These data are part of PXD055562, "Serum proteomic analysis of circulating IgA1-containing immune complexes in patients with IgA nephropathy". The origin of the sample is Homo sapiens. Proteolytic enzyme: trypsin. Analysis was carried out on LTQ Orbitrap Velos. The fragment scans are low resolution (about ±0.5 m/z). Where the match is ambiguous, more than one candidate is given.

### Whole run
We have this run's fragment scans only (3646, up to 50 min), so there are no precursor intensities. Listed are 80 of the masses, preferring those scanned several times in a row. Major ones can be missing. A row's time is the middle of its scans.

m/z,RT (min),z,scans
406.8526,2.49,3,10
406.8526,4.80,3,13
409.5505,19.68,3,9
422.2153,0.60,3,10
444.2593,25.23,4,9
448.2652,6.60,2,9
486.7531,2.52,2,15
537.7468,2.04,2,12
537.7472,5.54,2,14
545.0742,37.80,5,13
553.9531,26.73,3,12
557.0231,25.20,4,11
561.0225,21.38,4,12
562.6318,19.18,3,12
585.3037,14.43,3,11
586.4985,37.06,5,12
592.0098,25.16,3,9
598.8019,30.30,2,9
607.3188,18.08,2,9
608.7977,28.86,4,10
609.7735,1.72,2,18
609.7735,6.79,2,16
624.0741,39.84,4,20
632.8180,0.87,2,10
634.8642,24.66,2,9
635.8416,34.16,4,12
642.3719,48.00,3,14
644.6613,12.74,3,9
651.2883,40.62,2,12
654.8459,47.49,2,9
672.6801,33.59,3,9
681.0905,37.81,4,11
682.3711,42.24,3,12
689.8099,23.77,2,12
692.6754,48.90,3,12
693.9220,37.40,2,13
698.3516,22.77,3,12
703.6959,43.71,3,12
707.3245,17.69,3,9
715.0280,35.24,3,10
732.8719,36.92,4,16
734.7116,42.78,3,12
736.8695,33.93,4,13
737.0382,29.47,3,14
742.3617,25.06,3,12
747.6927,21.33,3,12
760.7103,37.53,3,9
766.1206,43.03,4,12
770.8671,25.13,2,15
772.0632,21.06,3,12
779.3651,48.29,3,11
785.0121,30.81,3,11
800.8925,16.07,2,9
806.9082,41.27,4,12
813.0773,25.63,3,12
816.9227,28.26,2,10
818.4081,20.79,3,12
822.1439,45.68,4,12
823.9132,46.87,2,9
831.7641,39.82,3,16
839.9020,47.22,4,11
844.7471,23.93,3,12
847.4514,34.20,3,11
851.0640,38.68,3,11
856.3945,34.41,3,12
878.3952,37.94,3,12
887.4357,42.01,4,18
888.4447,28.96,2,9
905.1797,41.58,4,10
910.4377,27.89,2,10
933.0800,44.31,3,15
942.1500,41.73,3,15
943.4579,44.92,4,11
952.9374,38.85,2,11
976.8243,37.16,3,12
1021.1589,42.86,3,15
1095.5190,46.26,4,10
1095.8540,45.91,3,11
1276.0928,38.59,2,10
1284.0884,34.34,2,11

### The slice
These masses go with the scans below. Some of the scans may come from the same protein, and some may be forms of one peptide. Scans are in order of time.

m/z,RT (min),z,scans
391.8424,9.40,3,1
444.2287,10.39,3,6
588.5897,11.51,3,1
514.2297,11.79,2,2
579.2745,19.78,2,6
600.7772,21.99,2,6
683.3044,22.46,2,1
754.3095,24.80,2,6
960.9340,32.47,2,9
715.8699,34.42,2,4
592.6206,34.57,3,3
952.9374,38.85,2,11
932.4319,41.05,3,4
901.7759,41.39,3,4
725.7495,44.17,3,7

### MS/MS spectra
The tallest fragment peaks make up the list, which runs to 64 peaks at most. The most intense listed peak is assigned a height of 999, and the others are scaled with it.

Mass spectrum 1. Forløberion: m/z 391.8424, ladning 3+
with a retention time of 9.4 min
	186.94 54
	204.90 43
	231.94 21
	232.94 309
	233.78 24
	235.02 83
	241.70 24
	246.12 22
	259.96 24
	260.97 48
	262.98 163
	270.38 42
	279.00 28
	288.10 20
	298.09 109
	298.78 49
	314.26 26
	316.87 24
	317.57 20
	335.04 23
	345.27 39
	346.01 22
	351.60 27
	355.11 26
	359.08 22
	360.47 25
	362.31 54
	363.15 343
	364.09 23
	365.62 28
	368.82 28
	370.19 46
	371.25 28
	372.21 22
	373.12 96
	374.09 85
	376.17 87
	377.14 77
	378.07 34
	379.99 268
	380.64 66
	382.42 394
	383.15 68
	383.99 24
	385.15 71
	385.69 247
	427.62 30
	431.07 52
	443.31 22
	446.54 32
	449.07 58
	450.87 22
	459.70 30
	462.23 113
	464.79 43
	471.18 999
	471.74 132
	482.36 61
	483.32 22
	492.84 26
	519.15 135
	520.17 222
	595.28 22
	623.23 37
Match: CESEPRPPCR (98%)
Source protein: Complement component C9 (C9, P02748)
Peak annotations:
232.94 b2
363.15 y6(2+)
449.07 b4
462.23 y8-H2O(2+)
471.18 y8(2+)

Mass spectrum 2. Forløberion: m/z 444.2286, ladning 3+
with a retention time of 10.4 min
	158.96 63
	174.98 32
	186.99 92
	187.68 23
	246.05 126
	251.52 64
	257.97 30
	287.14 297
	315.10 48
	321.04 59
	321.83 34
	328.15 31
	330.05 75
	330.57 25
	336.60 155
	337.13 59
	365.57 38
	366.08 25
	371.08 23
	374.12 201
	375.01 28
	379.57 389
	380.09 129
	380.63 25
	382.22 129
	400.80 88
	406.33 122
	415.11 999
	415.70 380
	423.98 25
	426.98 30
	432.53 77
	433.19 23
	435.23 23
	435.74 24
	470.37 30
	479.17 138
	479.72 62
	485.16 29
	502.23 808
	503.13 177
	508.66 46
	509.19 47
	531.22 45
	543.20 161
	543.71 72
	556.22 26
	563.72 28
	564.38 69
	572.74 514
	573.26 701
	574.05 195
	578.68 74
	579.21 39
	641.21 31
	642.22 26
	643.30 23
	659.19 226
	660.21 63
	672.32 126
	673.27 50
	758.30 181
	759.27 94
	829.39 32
Match: SVQESQVAQQAR (99%)
Source protein: Apolipoprotein C-III (APOC3, P02656)
Peak annotations:
174.98 y1
186.99 b2
246.05 y2
287.14 a3 or y5(2+)
315.10 b3
330.05 b6(2+)
336.60 y6(2+)
374.12 y3
375.01 y3 M+1
379.57 b7(2+)
400.80 y7(2+)
406.33 b8-H2O(2+)
415.11 b8(2+)
479.17 b9(2+)
485.16 y4-NH3
502.23 y4
503.13 y4 M+1
508.66 y9(2+)
531.22 b5
543.20 b10(2+)
556.22 y5-NH3
572.74 y10(2+)
573.26 y5
578.68 b11(2+)
641.21 b6-H2O
659.19 b6
660.21 b6 M+1
672.32 y6
673.27 y6 M+1
758.30 b7
759.27 b7 M+1
829.39 b8

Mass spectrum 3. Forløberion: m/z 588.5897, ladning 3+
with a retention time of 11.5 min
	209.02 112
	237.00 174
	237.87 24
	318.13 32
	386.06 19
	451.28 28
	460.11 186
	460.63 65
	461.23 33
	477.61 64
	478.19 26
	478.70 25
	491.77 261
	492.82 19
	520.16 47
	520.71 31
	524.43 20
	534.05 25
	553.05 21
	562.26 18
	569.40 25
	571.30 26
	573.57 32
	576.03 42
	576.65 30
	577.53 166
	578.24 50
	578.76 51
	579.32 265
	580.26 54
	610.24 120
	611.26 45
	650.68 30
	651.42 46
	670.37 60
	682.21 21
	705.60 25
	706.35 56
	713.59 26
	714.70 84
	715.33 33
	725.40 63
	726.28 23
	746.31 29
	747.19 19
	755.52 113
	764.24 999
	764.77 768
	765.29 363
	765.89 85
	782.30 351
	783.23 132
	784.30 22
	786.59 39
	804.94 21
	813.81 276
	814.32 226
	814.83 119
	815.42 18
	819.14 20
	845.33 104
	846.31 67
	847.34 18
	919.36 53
Match: HVVQDCYHGDGQSYR (99%)
Source protein: Apolipoprotein(a) (LPA, P08519)
Peak annotations:
209.02 a2
237.00 b2
318.13 b3-H2O
460.11 y8(2+)
491.77 b8(2+)
520.16 b9(2+)
577.53 b10(2+)
579.32 b5
580.26 b5 M+1
610.24 y5
611.26 y5 M+1
650.68 y11(2+)
670.37 b12(2+)
682.21 b6
714.70 y12(2+)
725.40 y6
726.28 y6 M+1
755.52 y13-H2O(2+)
764.24 y13(2+)
782.30 y7
783.23 y7 M+1
813.81 y14(2+)
845.33 b7
846.31 b7 M+1
919.36 y8

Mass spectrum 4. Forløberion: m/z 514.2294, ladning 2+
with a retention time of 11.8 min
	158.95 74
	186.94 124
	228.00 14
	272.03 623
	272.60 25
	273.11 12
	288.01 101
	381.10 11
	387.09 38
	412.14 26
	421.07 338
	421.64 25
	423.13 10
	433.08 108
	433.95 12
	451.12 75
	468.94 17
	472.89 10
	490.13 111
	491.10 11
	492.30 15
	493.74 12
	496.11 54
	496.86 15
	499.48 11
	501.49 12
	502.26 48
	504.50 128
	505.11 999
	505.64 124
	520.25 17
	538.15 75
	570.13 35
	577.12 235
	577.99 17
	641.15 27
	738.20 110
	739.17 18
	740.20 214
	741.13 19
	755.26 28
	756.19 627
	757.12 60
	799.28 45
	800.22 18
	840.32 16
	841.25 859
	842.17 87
Match: SVTYSCDPR (99%)
Source protein: C4b-binding protein alpha chain (C4BPA, P04003)
Peak annotations:
158.95 a2
186.94 b2
272.03 y2
288.01 b3
387.09 y3
412.14 y7-H2O(2+)
421.07 y7(2+)
433.08 b4-H2O
433.95 b4-H2O M+1
451.12 b4
490.13 y4
491.10 y4 M+1
505.11 p-H2O(2+)
538.15 b5
577.12 y5
577.99 y5 M+1
641.15 b6
738.20 b7-H2O
739.17 b7-H2O M+1
740.20 y6
741.13 y6 M+1
756.19 b7
757.12 b7 M+1
841.25 y7
842.17 y7 M+1

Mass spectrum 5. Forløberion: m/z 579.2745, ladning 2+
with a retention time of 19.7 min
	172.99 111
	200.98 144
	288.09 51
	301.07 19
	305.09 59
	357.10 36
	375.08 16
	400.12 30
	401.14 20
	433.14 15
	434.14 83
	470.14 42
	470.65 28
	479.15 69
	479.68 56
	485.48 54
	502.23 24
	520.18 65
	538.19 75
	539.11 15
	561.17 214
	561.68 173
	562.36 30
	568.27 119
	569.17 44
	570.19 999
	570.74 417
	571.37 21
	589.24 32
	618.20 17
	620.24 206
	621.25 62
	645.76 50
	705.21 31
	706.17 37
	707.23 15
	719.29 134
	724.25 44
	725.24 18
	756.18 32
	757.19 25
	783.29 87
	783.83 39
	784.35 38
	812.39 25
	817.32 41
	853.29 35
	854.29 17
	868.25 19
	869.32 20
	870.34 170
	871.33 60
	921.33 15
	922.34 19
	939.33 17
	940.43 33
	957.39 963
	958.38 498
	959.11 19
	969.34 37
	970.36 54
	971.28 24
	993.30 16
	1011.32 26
Match: SLSSYWESAK (99%)
Source protein: Apolipoprotein C-II (APOC2, P02655)
Peak annotations:
172.99 a2
200.98 b2
305.09 y3
357.10 b4-H2O
375.08 b4
434.14 y4
479.15 y8(2+)
520.18 b5-H2O
538.19 b5
539.11 b5 M+1
570.19 p-H2O(2+)
620.24 y5
621.25 y5 M+1
706.17 b6-H2O
707.23 b6-H2O M+1
724.25 b6
725.24 b6 M+1
783.29 y6
870.34 y7
871.33 y7 M+1
922.34 b8-H2O
939.33 y8-H2O
957.39 y8
958.38 y8 M+1
1011.32 b9

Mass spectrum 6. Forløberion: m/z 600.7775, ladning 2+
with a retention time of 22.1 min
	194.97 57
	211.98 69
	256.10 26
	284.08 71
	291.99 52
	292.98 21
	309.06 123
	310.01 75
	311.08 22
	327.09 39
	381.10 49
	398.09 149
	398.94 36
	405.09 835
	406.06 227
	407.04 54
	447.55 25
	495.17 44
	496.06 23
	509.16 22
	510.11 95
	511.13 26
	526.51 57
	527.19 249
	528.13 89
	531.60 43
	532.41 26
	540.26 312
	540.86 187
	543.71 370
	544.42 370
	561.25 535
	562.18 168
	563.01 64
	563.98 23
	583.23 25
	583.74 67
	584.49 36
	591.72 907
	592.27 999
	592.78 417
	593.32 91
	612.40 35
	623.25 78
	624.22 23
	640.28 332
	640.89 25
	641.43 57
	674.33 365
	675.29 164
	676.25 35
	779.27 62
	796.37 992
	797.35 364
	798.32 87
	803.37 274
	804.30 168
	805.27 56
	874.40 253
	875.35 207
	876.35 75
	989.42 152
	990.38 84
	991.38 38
Match: NPDAEIRPWC (99%)
Source protein: Apolipoprotein(a) (LPA, P08519)
Peak annotations:
194.97 b2-NH3
211.98 b2
309.06 b3-H2O
327.09 b3
381.10 b4-NH3
398.09 b4
398.94 b4 M+1
405.09 y3
406.06 y3 M+1
495.17 y8(2+)
509.16 b5-H2O
510.11 b5-NH3
511.13 b5-NH3 M+1
527.19 b5
528.13 b5 M+1
540.26 b9(2+)
543.71 y9(2+)
561.25 y4
562.18 y4 M+1
591.72 p-H2O(2+)
623.25 b6-NH3
624.22 b6-NH3 M+1
640.28 b6
674.33 y5
675.29 y5 M+1
779.27 b7-NH3
796.37 b7
797.35 b7 M+1
803.37 y6
804.30 y6 M+1
874.40 y7
989.42 y8
990.38 y8 M+1

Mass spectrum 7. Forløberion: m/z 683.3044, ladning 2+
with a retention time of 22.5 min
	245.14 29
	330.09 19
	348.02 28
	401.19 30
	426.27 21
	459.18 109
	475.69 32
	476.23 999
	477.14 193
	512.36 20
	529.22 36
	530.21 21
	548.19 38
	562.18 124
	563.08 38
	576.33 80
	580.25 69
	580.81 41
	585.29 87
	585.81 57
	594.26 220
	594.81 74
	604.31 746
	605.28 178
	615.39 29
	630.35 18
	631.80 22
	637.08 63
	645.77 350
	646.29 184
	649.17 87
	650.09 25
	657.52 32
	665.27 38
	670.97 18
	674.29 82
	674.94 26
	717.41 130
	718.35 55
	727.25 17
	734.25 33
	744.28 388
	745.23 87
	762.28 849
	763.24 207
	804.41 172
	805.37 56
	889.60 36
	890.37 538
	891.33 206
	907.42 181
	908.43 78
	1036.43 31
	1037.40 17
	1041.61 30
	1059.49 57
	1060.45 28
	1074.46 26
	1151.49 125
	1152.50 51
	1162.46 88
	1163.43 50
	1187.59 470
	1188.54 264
Match: DVDECSLKPSICG (99%)
Source protein: Vitamin K-dependent protein S (PROS1, P07225)
Peak annotations:
330.09 b3
459.18 b4
476.23 y5
477.14 y5 M+1
562.18 b5
563.08 b5 M+1
576.33 y11(2+)
594.26 b11(2+)
604.31 y6
605.28 y6 M+1
645.77 b12(2+)
649.17 b6
650.09 b6 M+1
674.29 p-H2O(2+)
717.41 y7
718.35 y7 M+1
734.25 a7
744.28 b7-H2O
745.23 b7-H2O M+1
762.28 b7
763.24 b7 M+1
804.41 y8
805.37 y8 M+1
890.37 b8
891.33 b8 M+1
907.42 y9
908.43 y9 M+1
1036.43 y10
1037.40 y10 M+1
1074.46 b10
1151.49 y11
1152.50 y11 M+1
1187.59 b11
1188.54 b11 M+1

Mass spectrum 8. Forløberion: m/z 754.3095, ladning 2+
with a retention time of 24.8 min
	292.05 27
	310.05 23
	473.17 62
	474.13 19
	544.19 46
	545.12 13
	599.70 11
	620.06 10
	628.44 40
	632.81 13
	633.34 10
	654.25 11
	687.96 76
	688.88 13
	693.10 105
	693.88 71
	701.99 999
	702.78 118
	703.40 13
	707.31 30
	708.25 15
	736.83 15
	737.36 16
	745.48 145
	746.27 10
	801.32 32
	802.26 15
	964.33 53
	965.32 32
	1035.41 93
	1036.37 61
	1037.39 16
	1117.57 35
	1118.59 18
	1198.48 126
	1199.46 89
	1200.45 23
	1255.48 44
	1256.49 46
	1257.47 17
Match: HSGEENFYAYGFS (99%)
Source protein: C4b-binding protein alpha chain (C4BPA, P04003)
Peak annotations:
292.05 y3-H2O
310.05 y3
473.17 y4
474.13 y4 M+1
544.19 y5
545.12 y5 M+1
628.44 b11(2+)
654.25 b6
701.99 b12(2+)
707.31 y6
708.25 y6 M+1
745.48 p-H2O(2+)
801.32 b7
802.26 b7 M+1
964.33 b8
965.32 b8 M+1
1035.41 b9
1036.37 b9 M+1
1198.48 b10
1199.46 b10 M+1
1255.48 b11

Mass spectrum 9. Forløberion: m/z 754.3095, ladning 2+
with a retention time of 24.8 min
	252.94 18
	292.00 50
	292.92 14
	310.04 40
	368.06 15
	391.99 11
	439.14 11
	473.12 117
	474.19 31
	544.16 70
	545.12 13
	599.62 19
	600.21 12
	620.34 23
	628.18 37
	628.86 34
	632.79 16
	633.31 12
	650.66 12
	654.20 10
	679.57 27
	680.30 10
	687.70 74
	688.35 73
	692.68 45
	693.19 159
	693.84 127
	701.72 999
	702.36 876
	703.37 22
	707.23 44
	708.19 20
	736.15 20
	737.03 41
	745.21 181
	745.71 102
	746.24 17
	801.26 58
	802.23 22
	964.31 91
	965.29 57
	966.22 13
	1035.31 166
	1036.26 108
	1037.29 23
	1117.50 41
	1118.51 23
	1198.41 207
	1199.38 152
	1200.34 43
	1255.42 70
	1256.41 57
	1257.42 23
The same precursor as scan 8 and at about the same time. Recurring here: that scan's b10, b11, b11(2+), b12(2+), y3, y4, y5 and y6.
Match: HSGEENFYAYGFS (99%)
Source protein: C4b-binding protein alpha chain (C4BPA, P04003)
Peak annotations:
292.00 y3-H2O
310.04 y3
473.12 y4
474.19 y4 M+1
544.16 y5
545.12 y5 M+1
628.18 b11(2+)
654.20 b6
693.19 b12-NH3(2+) or b12-H2O(2+)
701.72 b12(2+)
707.23 y6
708.19 y6 M+1
745.21 p-H2O(2+)
801.26 b7
802.23 b7 M+1
964.31 b8
965.29 b8 M+1
1035.31 b9
1036.26 b9 M+1
1198.41 b10
1199.38 b10 M+1
1255.42 b11
1256.41 b11 M+1

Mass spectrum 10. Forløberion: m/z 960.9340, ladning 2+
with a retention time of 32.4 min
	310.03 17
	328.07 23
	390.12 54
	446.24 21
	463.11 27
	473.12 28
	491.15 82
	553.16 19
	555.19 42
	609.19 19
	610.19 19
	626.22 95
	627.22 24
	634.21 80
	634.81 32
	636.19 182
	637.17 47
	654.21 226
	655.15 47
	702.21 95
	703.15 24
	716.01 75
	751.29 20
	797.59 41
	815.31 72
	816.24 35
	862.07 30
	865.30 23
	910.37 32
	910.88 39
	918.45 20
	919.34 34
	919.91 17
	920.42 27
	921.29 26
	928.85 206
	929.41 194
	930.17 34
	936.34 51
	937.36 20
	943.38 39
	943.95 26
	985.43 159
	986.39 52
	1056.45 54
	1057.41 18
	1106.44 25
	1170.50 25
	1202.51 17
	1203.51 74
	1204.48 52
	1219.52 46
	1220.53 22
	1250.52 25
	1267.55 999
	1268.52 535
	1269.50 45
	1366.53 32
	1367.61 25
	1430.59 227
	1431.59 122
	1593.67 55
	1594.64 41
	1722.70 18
Match: TPEYYPNAGLIM[Oxidation]NYCR (99%)
Source protein: Apolipoprotein(a) (LPA, P08519)
Peak annotations:
310.03 b3-H2O
328.07 b3
463.11 a4
473.12 b4-H2O
491.15 b4
555.19 y4
626.22 a5
634.21 y11(2+)
636.19 b5-H2O
654.21 b5
655.15 b5 M+1
702.21 y5
703.15 y5 M+1
716.01 y12(2+)
751.29 b6
815.31 y6
816.24 y6 M+1
862.07 y14(2+)
865.30 b7
918.45 b8-H2O
919.34 b8-NH3
936.34 b8
937.36 b8 M+1
985.43 y8
986.39 y8 M+1
1056.45 y9
1057.41 y9 M+1
1106.44 b10
1170.50 y10
1202.51 b11-NH3
1219.52 b11
1220.53 b11 M+1
1250.52 y11-NH3
1267.55 y11
1268.52 y11 M+1
1366.53 b12
1367.61 b12 M+1
1430.59 y12
1431.59 y12 M+1
1593.67 y13
1594.64 y13 M+1
1722.70 y14

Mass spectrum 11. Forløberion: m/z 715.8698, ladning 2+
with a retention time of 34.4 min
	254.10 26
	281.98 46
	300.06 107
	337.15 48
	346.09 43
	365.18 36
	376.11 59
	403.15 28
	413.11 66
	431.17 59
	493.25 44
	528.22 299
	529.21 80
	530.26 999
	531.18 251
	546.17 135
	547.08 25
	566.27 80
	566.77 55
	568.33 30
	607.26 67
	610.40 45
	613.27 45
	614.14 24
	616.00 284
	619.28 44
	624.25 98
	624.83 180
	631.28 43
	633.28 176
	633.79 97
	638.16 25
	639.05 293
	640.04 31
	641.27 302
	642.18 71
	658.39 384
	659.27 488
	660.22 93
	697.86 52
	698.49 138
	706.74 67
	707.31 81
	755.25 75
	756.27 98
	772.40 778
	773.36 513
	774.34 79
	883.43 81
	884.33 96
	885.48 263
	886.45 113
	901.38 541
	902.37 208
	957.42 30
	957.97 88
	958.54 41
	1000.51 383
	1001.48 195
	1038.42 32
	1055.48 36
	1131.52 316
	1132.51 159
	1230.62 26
Match: EAVMDINKPGPLF (99%)
Source protein: Vitamin K-dependent protein S (PROS1, P07225)
Peak annotations:
300.06 b3
376.11 y3
403.15 a4
413.11 b4-H2O
431.17 b4
528.22 b5-H2O
530.26 y5
531.18 y5 M+1
546.17 b5
547.08 b5 M+1
566.27 y10(2+)
616.00 y11(2+)
631.28 a6
633.28 b12(2+)
641.27 b6-H2O
642.18 b6-H2O M+1
658.39 y6
659.27 b6
660.22 b6 M+1
756.27 b7-NH3
772.40 y7
883.43 b8-H2O
884.33 b8-NH3
885.48 y8
886.45 y8 M+1
901.38 b8
902.37 b8 M+1
1000.51 y9
1001.48 y9 M+1
1038.42 b10-NH3
1055.48 b10
1131.52 y10
1132.51 y10 M+1
1230.62 y11

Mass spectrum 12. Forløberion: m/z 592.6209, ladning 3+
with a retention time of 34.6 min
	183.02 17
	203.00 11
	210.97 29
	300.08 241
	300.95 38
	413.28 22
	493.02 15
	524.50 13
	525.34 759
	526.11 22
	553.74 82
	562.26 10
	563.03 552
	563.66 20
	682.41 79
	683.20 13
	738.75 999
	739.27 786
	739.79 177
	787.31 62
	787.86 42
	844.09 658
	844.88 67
Match: KGDTFSCMVGHEALPLA (90%)
Source protein: Immunoglobulin heavy constant alpha 1 (IGHA1, P01876)
Peak annotations:
300.08 y3
413.28 y4
525.34 b15(3+)
563.03 b16(3+)
682.41 b13(2+)
738.75 b14(2+) or y14(2+)
739.27 b7
787.31 b15(2+)
844.09 b16(2+)

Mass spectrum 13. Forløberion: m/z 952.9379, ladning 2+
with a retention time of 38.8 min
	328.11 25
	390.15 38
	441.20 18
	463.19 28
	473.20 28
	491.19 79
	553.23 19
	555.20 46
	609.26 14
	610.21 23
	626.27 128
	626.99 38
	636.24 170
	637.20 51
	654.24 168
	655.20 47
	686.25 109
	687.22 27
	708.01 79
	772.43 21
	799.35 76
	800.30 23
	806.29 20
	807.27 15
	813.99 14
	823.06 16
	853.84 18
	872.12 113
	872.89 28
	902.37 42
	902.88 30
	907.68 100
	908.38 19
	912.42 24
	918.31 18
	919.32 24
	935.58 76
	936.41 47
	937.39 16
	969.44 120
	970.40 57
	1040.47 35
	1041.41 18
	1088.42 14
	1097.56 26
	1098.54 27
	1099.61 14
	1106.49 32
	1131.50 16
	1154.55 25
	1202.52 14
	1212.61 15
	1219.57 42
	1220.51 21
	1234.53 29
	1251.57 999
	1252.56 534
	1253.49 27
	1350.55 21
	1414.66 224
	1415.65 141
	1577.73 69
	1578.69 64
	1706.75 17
Relative to scan 10, this peptide measures about 15.99 Da lighter. Recurring here: that scan's b3, b4, b5, b8, b10, b11 and y4. Shifted by that mass: that scan's b12 to 1350.55, y5 to 686.25, y6 to 799.35, y8 to 969.44, y9 to 1040.47.
Match: TPEYYPNAGLIMNYCR (99%)
Source protein: Apolipoprotein(a) (LPA, P08519)
Peak annotations:
328.11 b3
441.20 y3
463.19 a4
473.20 b4-H2O
491.19 b4
555.20 y4
626.27 a5 or y11(2+)
636.24 b5-H2O
654.24 b5
655.20 b5 M+1
686.25 y5
687.22 y5 M+1
708.01 y12(2+)
799.35 y6
800.30 y6 M+1
902.37 y15(2+)
912.42 y7
919.32 b8-NH3
936.41 b8
937.39 b8 M+1
969.44 y8
970.40 y8 M+1
1040.47 y9
1041.41 y9 M+1
1106.49 b10
1154.55 y10
1202.52 b11-NH3
1219.57 b11
1220.51 b11 M+1
1234.53 y11-NH3
1251.57 y11
1252.56 y11 M+1
1350.55 b12
1414.66 y12
1415.65 y12 M+1
1577.73 y13
1578.69 y13 M+1

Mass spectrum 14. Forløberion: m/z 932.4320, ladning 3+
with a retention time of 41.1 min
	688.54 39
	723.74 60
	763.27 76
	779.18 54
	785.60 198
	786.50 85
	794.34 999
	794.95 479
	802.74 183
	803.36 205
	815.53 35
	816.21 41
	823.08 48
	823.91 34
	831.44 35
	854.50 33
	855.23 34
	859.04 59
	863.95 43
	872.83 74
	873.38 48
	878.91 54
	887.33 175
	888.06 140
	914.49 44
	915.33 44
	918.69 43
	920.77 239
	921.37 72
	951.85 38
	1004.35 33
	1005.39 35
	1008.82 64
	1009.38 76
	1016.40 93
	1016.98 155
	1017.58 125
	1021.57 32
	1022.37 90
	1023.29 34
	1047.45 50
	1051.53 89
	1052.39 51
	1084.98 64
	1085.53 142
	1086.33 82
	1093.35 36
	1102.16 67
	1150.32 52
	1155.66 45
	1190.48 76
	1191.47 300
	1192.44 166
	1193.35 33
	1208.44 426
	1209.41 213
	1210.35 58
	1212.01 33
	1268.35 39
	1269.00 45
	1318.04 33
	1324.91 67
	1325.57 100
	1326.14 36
Match: LTYTNWNEGEPNNAGSDEDCVLLLK (90%)
Source protein: Mannose-binding protein C (MBL2, P11226)
Peak annotations:
779.18 b6
794.34 y15(2+)
802.74 b14(2+)
803.36 y7
887.33 y17(2+)
951.85 y18(2+)
1004.35 b8-H2O
1022.37 b8
1023.29 b8 M+1
1047.45 y9
1190.48 b10-H2O
1191.47 y11
1192.44 y11 M+1
1208.44 b10
1325.57 b24(2+)

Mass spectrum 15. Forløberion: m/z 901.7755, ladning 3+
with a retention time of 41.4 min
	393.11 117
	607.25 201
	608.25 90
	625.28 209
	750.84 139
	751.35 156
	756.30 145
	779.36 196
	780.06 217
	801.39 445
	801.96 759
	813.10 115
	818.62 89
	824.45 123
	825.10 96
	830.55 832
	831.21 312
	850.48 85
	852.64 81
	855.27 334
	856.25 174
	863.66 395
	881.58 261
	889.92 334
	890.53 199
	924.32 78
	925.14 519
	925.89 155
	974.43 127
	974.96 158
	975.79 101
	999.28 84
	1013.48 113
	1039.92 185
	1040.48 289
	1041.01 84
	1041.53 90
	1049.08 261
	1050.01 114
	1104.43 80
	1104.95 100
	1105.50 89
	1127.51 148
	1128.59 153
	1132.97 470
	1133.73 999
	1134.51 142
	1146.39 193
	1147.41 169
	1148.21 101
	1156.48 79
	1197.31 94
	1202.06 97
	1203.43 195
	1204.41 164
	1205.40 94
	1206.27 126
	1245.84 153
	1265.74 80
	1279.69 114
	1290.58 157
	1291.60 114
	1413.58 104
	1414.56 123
Match: DVSHGEMVSGFGPIYNYKDTIVFK (99%)
Source protein: C4b-binding protein alpha chain (C4BPA, P04003)
Peak annotations:
393.11 y3
607.25 y5
608.25 y5 M+1
625.28 b6
751.35 y12(2+)
756.30 b7
779.36 y13(2+)
801.39 y21(3+)
830.55 y22(3+)
850.48 y7
855.27 b8
856.25 b8 M+1
863.66 y23(3+)
881.58 y15(2+)
924.32 b9-H2O
925.14 y16(2+)
974.96 y17(2+)
999.28 b10
1013.48 y8
1039.92 y18(2+) or b19-H2O(2+)
1049.08 b19(2+)
1104.95 y19(2+)
1127.51 y9
1132.97 y20(2+)
1146.39 b11
1147.41 b11 M+1
1156.48 b21(2+)
1202.06 y21(2+)
1203.43 b12
1204.41 b12 M+1
1290.58 y10
1291.60 y10 M+1
1413.58 b14

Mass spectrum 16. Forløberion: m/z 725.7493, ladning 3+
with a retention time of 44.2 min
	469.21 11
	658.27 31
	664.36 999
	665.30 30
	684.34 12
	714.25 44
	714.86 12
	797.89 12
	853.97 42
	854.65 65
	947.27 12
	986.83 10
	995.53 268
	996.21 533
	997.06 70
Match: GQPSVLQVVNLPIVERPVCK (90%)
Source protein: Prothrombin (F2, P00734)
Peak annotations:
469.21 b5
664.36 y18(3+) or b13-H2O(2+)
853.97 y15(2+)
995.53 y18(2+)

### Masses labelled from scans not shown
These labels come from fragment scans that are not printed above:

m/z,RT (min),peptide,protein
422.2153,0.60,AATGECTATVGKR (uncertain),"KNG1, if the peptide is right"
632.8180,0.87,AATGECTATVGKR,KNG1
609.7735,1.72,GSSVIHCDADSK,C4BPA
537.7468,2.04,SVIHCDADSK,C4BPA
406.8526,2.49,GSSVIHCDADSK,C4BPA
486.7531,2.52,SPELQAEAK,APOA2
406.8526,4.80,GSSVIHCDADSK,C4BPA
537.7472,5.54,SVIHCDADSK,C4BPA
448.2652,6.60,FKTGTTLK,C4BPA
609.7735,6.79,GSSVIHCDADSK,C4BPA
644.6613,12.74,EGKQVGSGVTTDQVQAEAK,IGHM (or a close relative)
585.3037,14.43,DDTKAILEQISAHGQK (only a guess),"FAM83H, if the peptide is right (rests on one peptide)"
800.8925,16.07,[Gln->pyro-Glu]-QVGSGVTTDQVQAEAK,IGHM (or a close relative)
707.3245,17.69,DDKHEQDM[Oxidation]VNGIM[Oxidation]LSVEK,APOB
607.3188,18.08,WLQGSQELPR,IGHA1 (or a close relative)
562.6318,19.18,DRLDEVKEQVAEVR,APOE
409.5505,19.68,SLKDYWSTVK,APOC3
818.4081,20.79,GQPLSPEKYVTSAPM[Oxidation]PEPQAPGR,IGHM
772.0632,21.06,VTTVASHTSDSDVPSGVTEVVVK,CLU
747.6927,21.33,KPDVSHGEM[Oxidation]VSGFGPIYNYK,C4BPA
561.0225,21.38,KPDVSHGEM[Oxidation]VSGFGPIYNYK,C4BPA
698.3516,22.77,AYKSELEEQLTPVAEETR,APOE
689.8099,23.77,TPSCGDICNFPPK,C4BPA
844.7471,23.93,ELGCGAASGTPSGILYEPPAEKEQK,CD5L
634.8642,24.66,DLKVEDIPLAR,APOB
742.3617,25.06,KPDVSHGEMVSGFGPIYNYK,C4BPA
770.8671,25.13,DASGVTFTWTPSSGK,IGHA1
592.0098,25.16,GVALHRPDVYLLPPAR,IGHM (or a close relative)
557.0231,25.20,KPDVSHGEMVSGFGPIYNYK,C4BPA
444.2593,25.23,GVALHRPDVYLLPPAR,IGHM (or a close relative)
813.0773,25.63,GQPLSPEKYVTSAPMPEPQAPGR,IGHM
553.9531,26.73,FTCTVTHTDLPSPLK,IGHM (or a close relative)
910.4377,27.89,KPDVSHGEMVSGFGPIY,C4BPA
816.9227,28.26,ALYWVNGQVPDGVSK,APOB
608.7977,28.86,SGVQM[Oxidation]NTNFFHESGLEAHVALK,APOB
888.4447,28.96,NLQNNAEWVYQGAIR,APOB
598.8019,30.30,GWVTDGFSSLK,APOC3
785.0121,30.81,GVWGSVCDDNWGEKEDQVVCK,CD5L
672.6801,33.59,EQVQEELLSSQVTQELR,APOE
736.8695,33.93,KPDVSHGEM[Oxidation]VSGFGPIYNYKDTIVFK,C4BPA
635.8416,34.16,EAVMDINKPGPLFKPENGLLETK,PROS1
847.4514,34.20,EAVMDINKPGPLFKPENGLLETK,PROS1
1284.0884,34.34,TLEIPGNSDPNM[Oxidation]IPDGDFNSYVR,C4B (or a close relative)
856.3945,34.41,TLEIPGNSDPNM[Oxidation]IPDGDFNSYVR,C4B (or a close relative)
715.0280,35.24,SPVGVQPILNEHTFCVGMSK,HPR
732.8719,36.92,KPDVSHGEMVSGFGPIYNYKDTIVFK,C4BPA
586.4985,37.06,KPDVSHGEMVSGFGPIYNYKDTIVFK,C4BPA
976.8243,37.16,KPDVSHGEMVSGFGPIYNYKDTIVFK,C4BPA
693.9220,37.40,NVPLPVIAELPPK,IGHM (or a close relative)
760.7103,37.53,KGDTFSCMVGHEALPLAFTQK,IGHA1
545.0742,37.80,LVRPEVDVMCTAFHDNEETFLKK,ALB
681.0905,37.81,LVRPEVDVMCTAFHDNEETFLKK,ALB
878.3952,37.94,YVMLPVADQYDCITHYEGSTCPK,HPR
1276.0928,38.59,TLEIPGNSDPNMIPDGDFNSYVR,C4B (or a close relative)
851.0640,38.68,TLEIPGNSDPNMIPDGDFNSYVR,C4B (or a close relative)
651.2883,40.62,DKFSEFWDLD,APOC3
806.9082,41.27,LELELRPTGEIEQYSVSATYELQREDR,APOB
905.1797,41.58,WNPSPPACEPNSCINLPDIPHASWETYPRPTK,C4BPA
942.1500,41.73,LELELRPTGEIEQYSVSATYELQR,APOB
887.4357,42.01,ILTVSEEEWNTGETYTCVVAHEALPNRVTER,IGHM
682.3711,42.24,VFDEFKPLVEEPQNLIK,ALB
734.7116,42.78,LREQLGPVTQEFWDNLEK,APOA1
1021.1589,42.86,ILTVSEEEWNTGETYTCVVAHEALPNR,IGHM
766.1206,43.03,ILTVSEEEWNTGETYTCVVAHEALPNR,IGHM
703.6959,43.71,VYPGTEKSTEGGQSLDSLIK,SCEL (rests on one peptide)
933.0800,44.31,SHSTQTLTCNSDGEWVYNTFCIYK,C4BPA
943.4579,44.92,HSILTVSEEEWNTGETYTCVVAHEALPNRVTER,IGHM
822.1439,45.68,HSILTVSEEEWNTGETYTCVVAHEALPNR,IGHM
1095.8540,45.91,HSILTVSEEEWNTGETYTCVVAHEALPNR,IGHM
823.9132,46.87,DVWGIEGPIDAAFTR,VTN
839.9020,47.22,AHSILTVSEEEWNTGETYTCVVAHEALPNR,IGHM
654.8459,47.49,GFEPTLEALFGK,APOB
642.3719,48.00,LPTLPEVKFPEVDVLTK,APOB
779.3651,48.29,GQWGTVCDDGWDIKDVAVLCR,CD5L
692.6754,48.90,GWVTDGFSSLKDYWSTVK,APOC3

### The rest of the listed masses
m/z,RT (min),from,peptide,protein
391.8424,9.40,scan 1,CESEPRPPCR,C9
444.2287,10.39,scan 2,SVQESQVAQQAR,APOC3
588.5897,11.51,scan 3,HVVQDCYHGDGQSYR,LPA
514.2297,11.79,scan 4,SVTYSCDPR,C4BPA
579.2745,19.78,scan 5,SLSSYWESAK,APOC2
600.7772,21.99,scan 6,NPDAEIRPWC,LPA
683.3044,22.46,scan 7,DVDECSLKPSICG,PROS1
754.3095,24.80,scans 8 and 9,HSGEENFYAYGFS,C4BPA
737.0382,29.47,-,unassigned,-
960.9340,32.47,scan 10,TPEYYPNAGLIM[Oxidation]NYCR,LPA
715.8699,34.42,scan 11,EAVMDINKPGPLF,PROS1
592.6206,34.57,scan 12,KGDTFSCMVGHEALPLA,IGHA1
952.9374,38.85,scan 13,TPEYYPNAGLIMNYCR,LPA
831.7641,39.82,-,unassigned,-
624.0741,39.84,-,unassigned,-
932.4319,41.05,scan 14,LTYTNWNEGEPNNAGSDEDCVLLLK,MBL2
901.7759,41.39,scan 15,DVSHGEMVSGFGPIYNYKDTIVFK,C4BPA
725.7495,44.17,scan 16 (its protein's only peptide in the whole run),GQPSVLQVVNLPIVERPVCK,F2 (rests on one peptide)
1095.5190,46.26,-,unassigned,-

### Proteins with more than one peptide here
- Scans 3, 6, 10 and 13: 3 peptides of Apolipoprotein(a) (LPA, P08519). These scans cover residues 23-37, 177-192 and 1105-1114 of its 2040 residues.
- Scans 4, 8, 9 and 15: 3 peptides of C4b-binding protein alpha chain (C4BPA, P04003). These scans cover residues 186-206 and 243-266 of its 597 residues.
- Scans 7 and 11: 2 peptides of Vitamin K-dependent protein S (PROS1, P07225). These scans cover residues 201-213 and 402-414 of its 676 residues.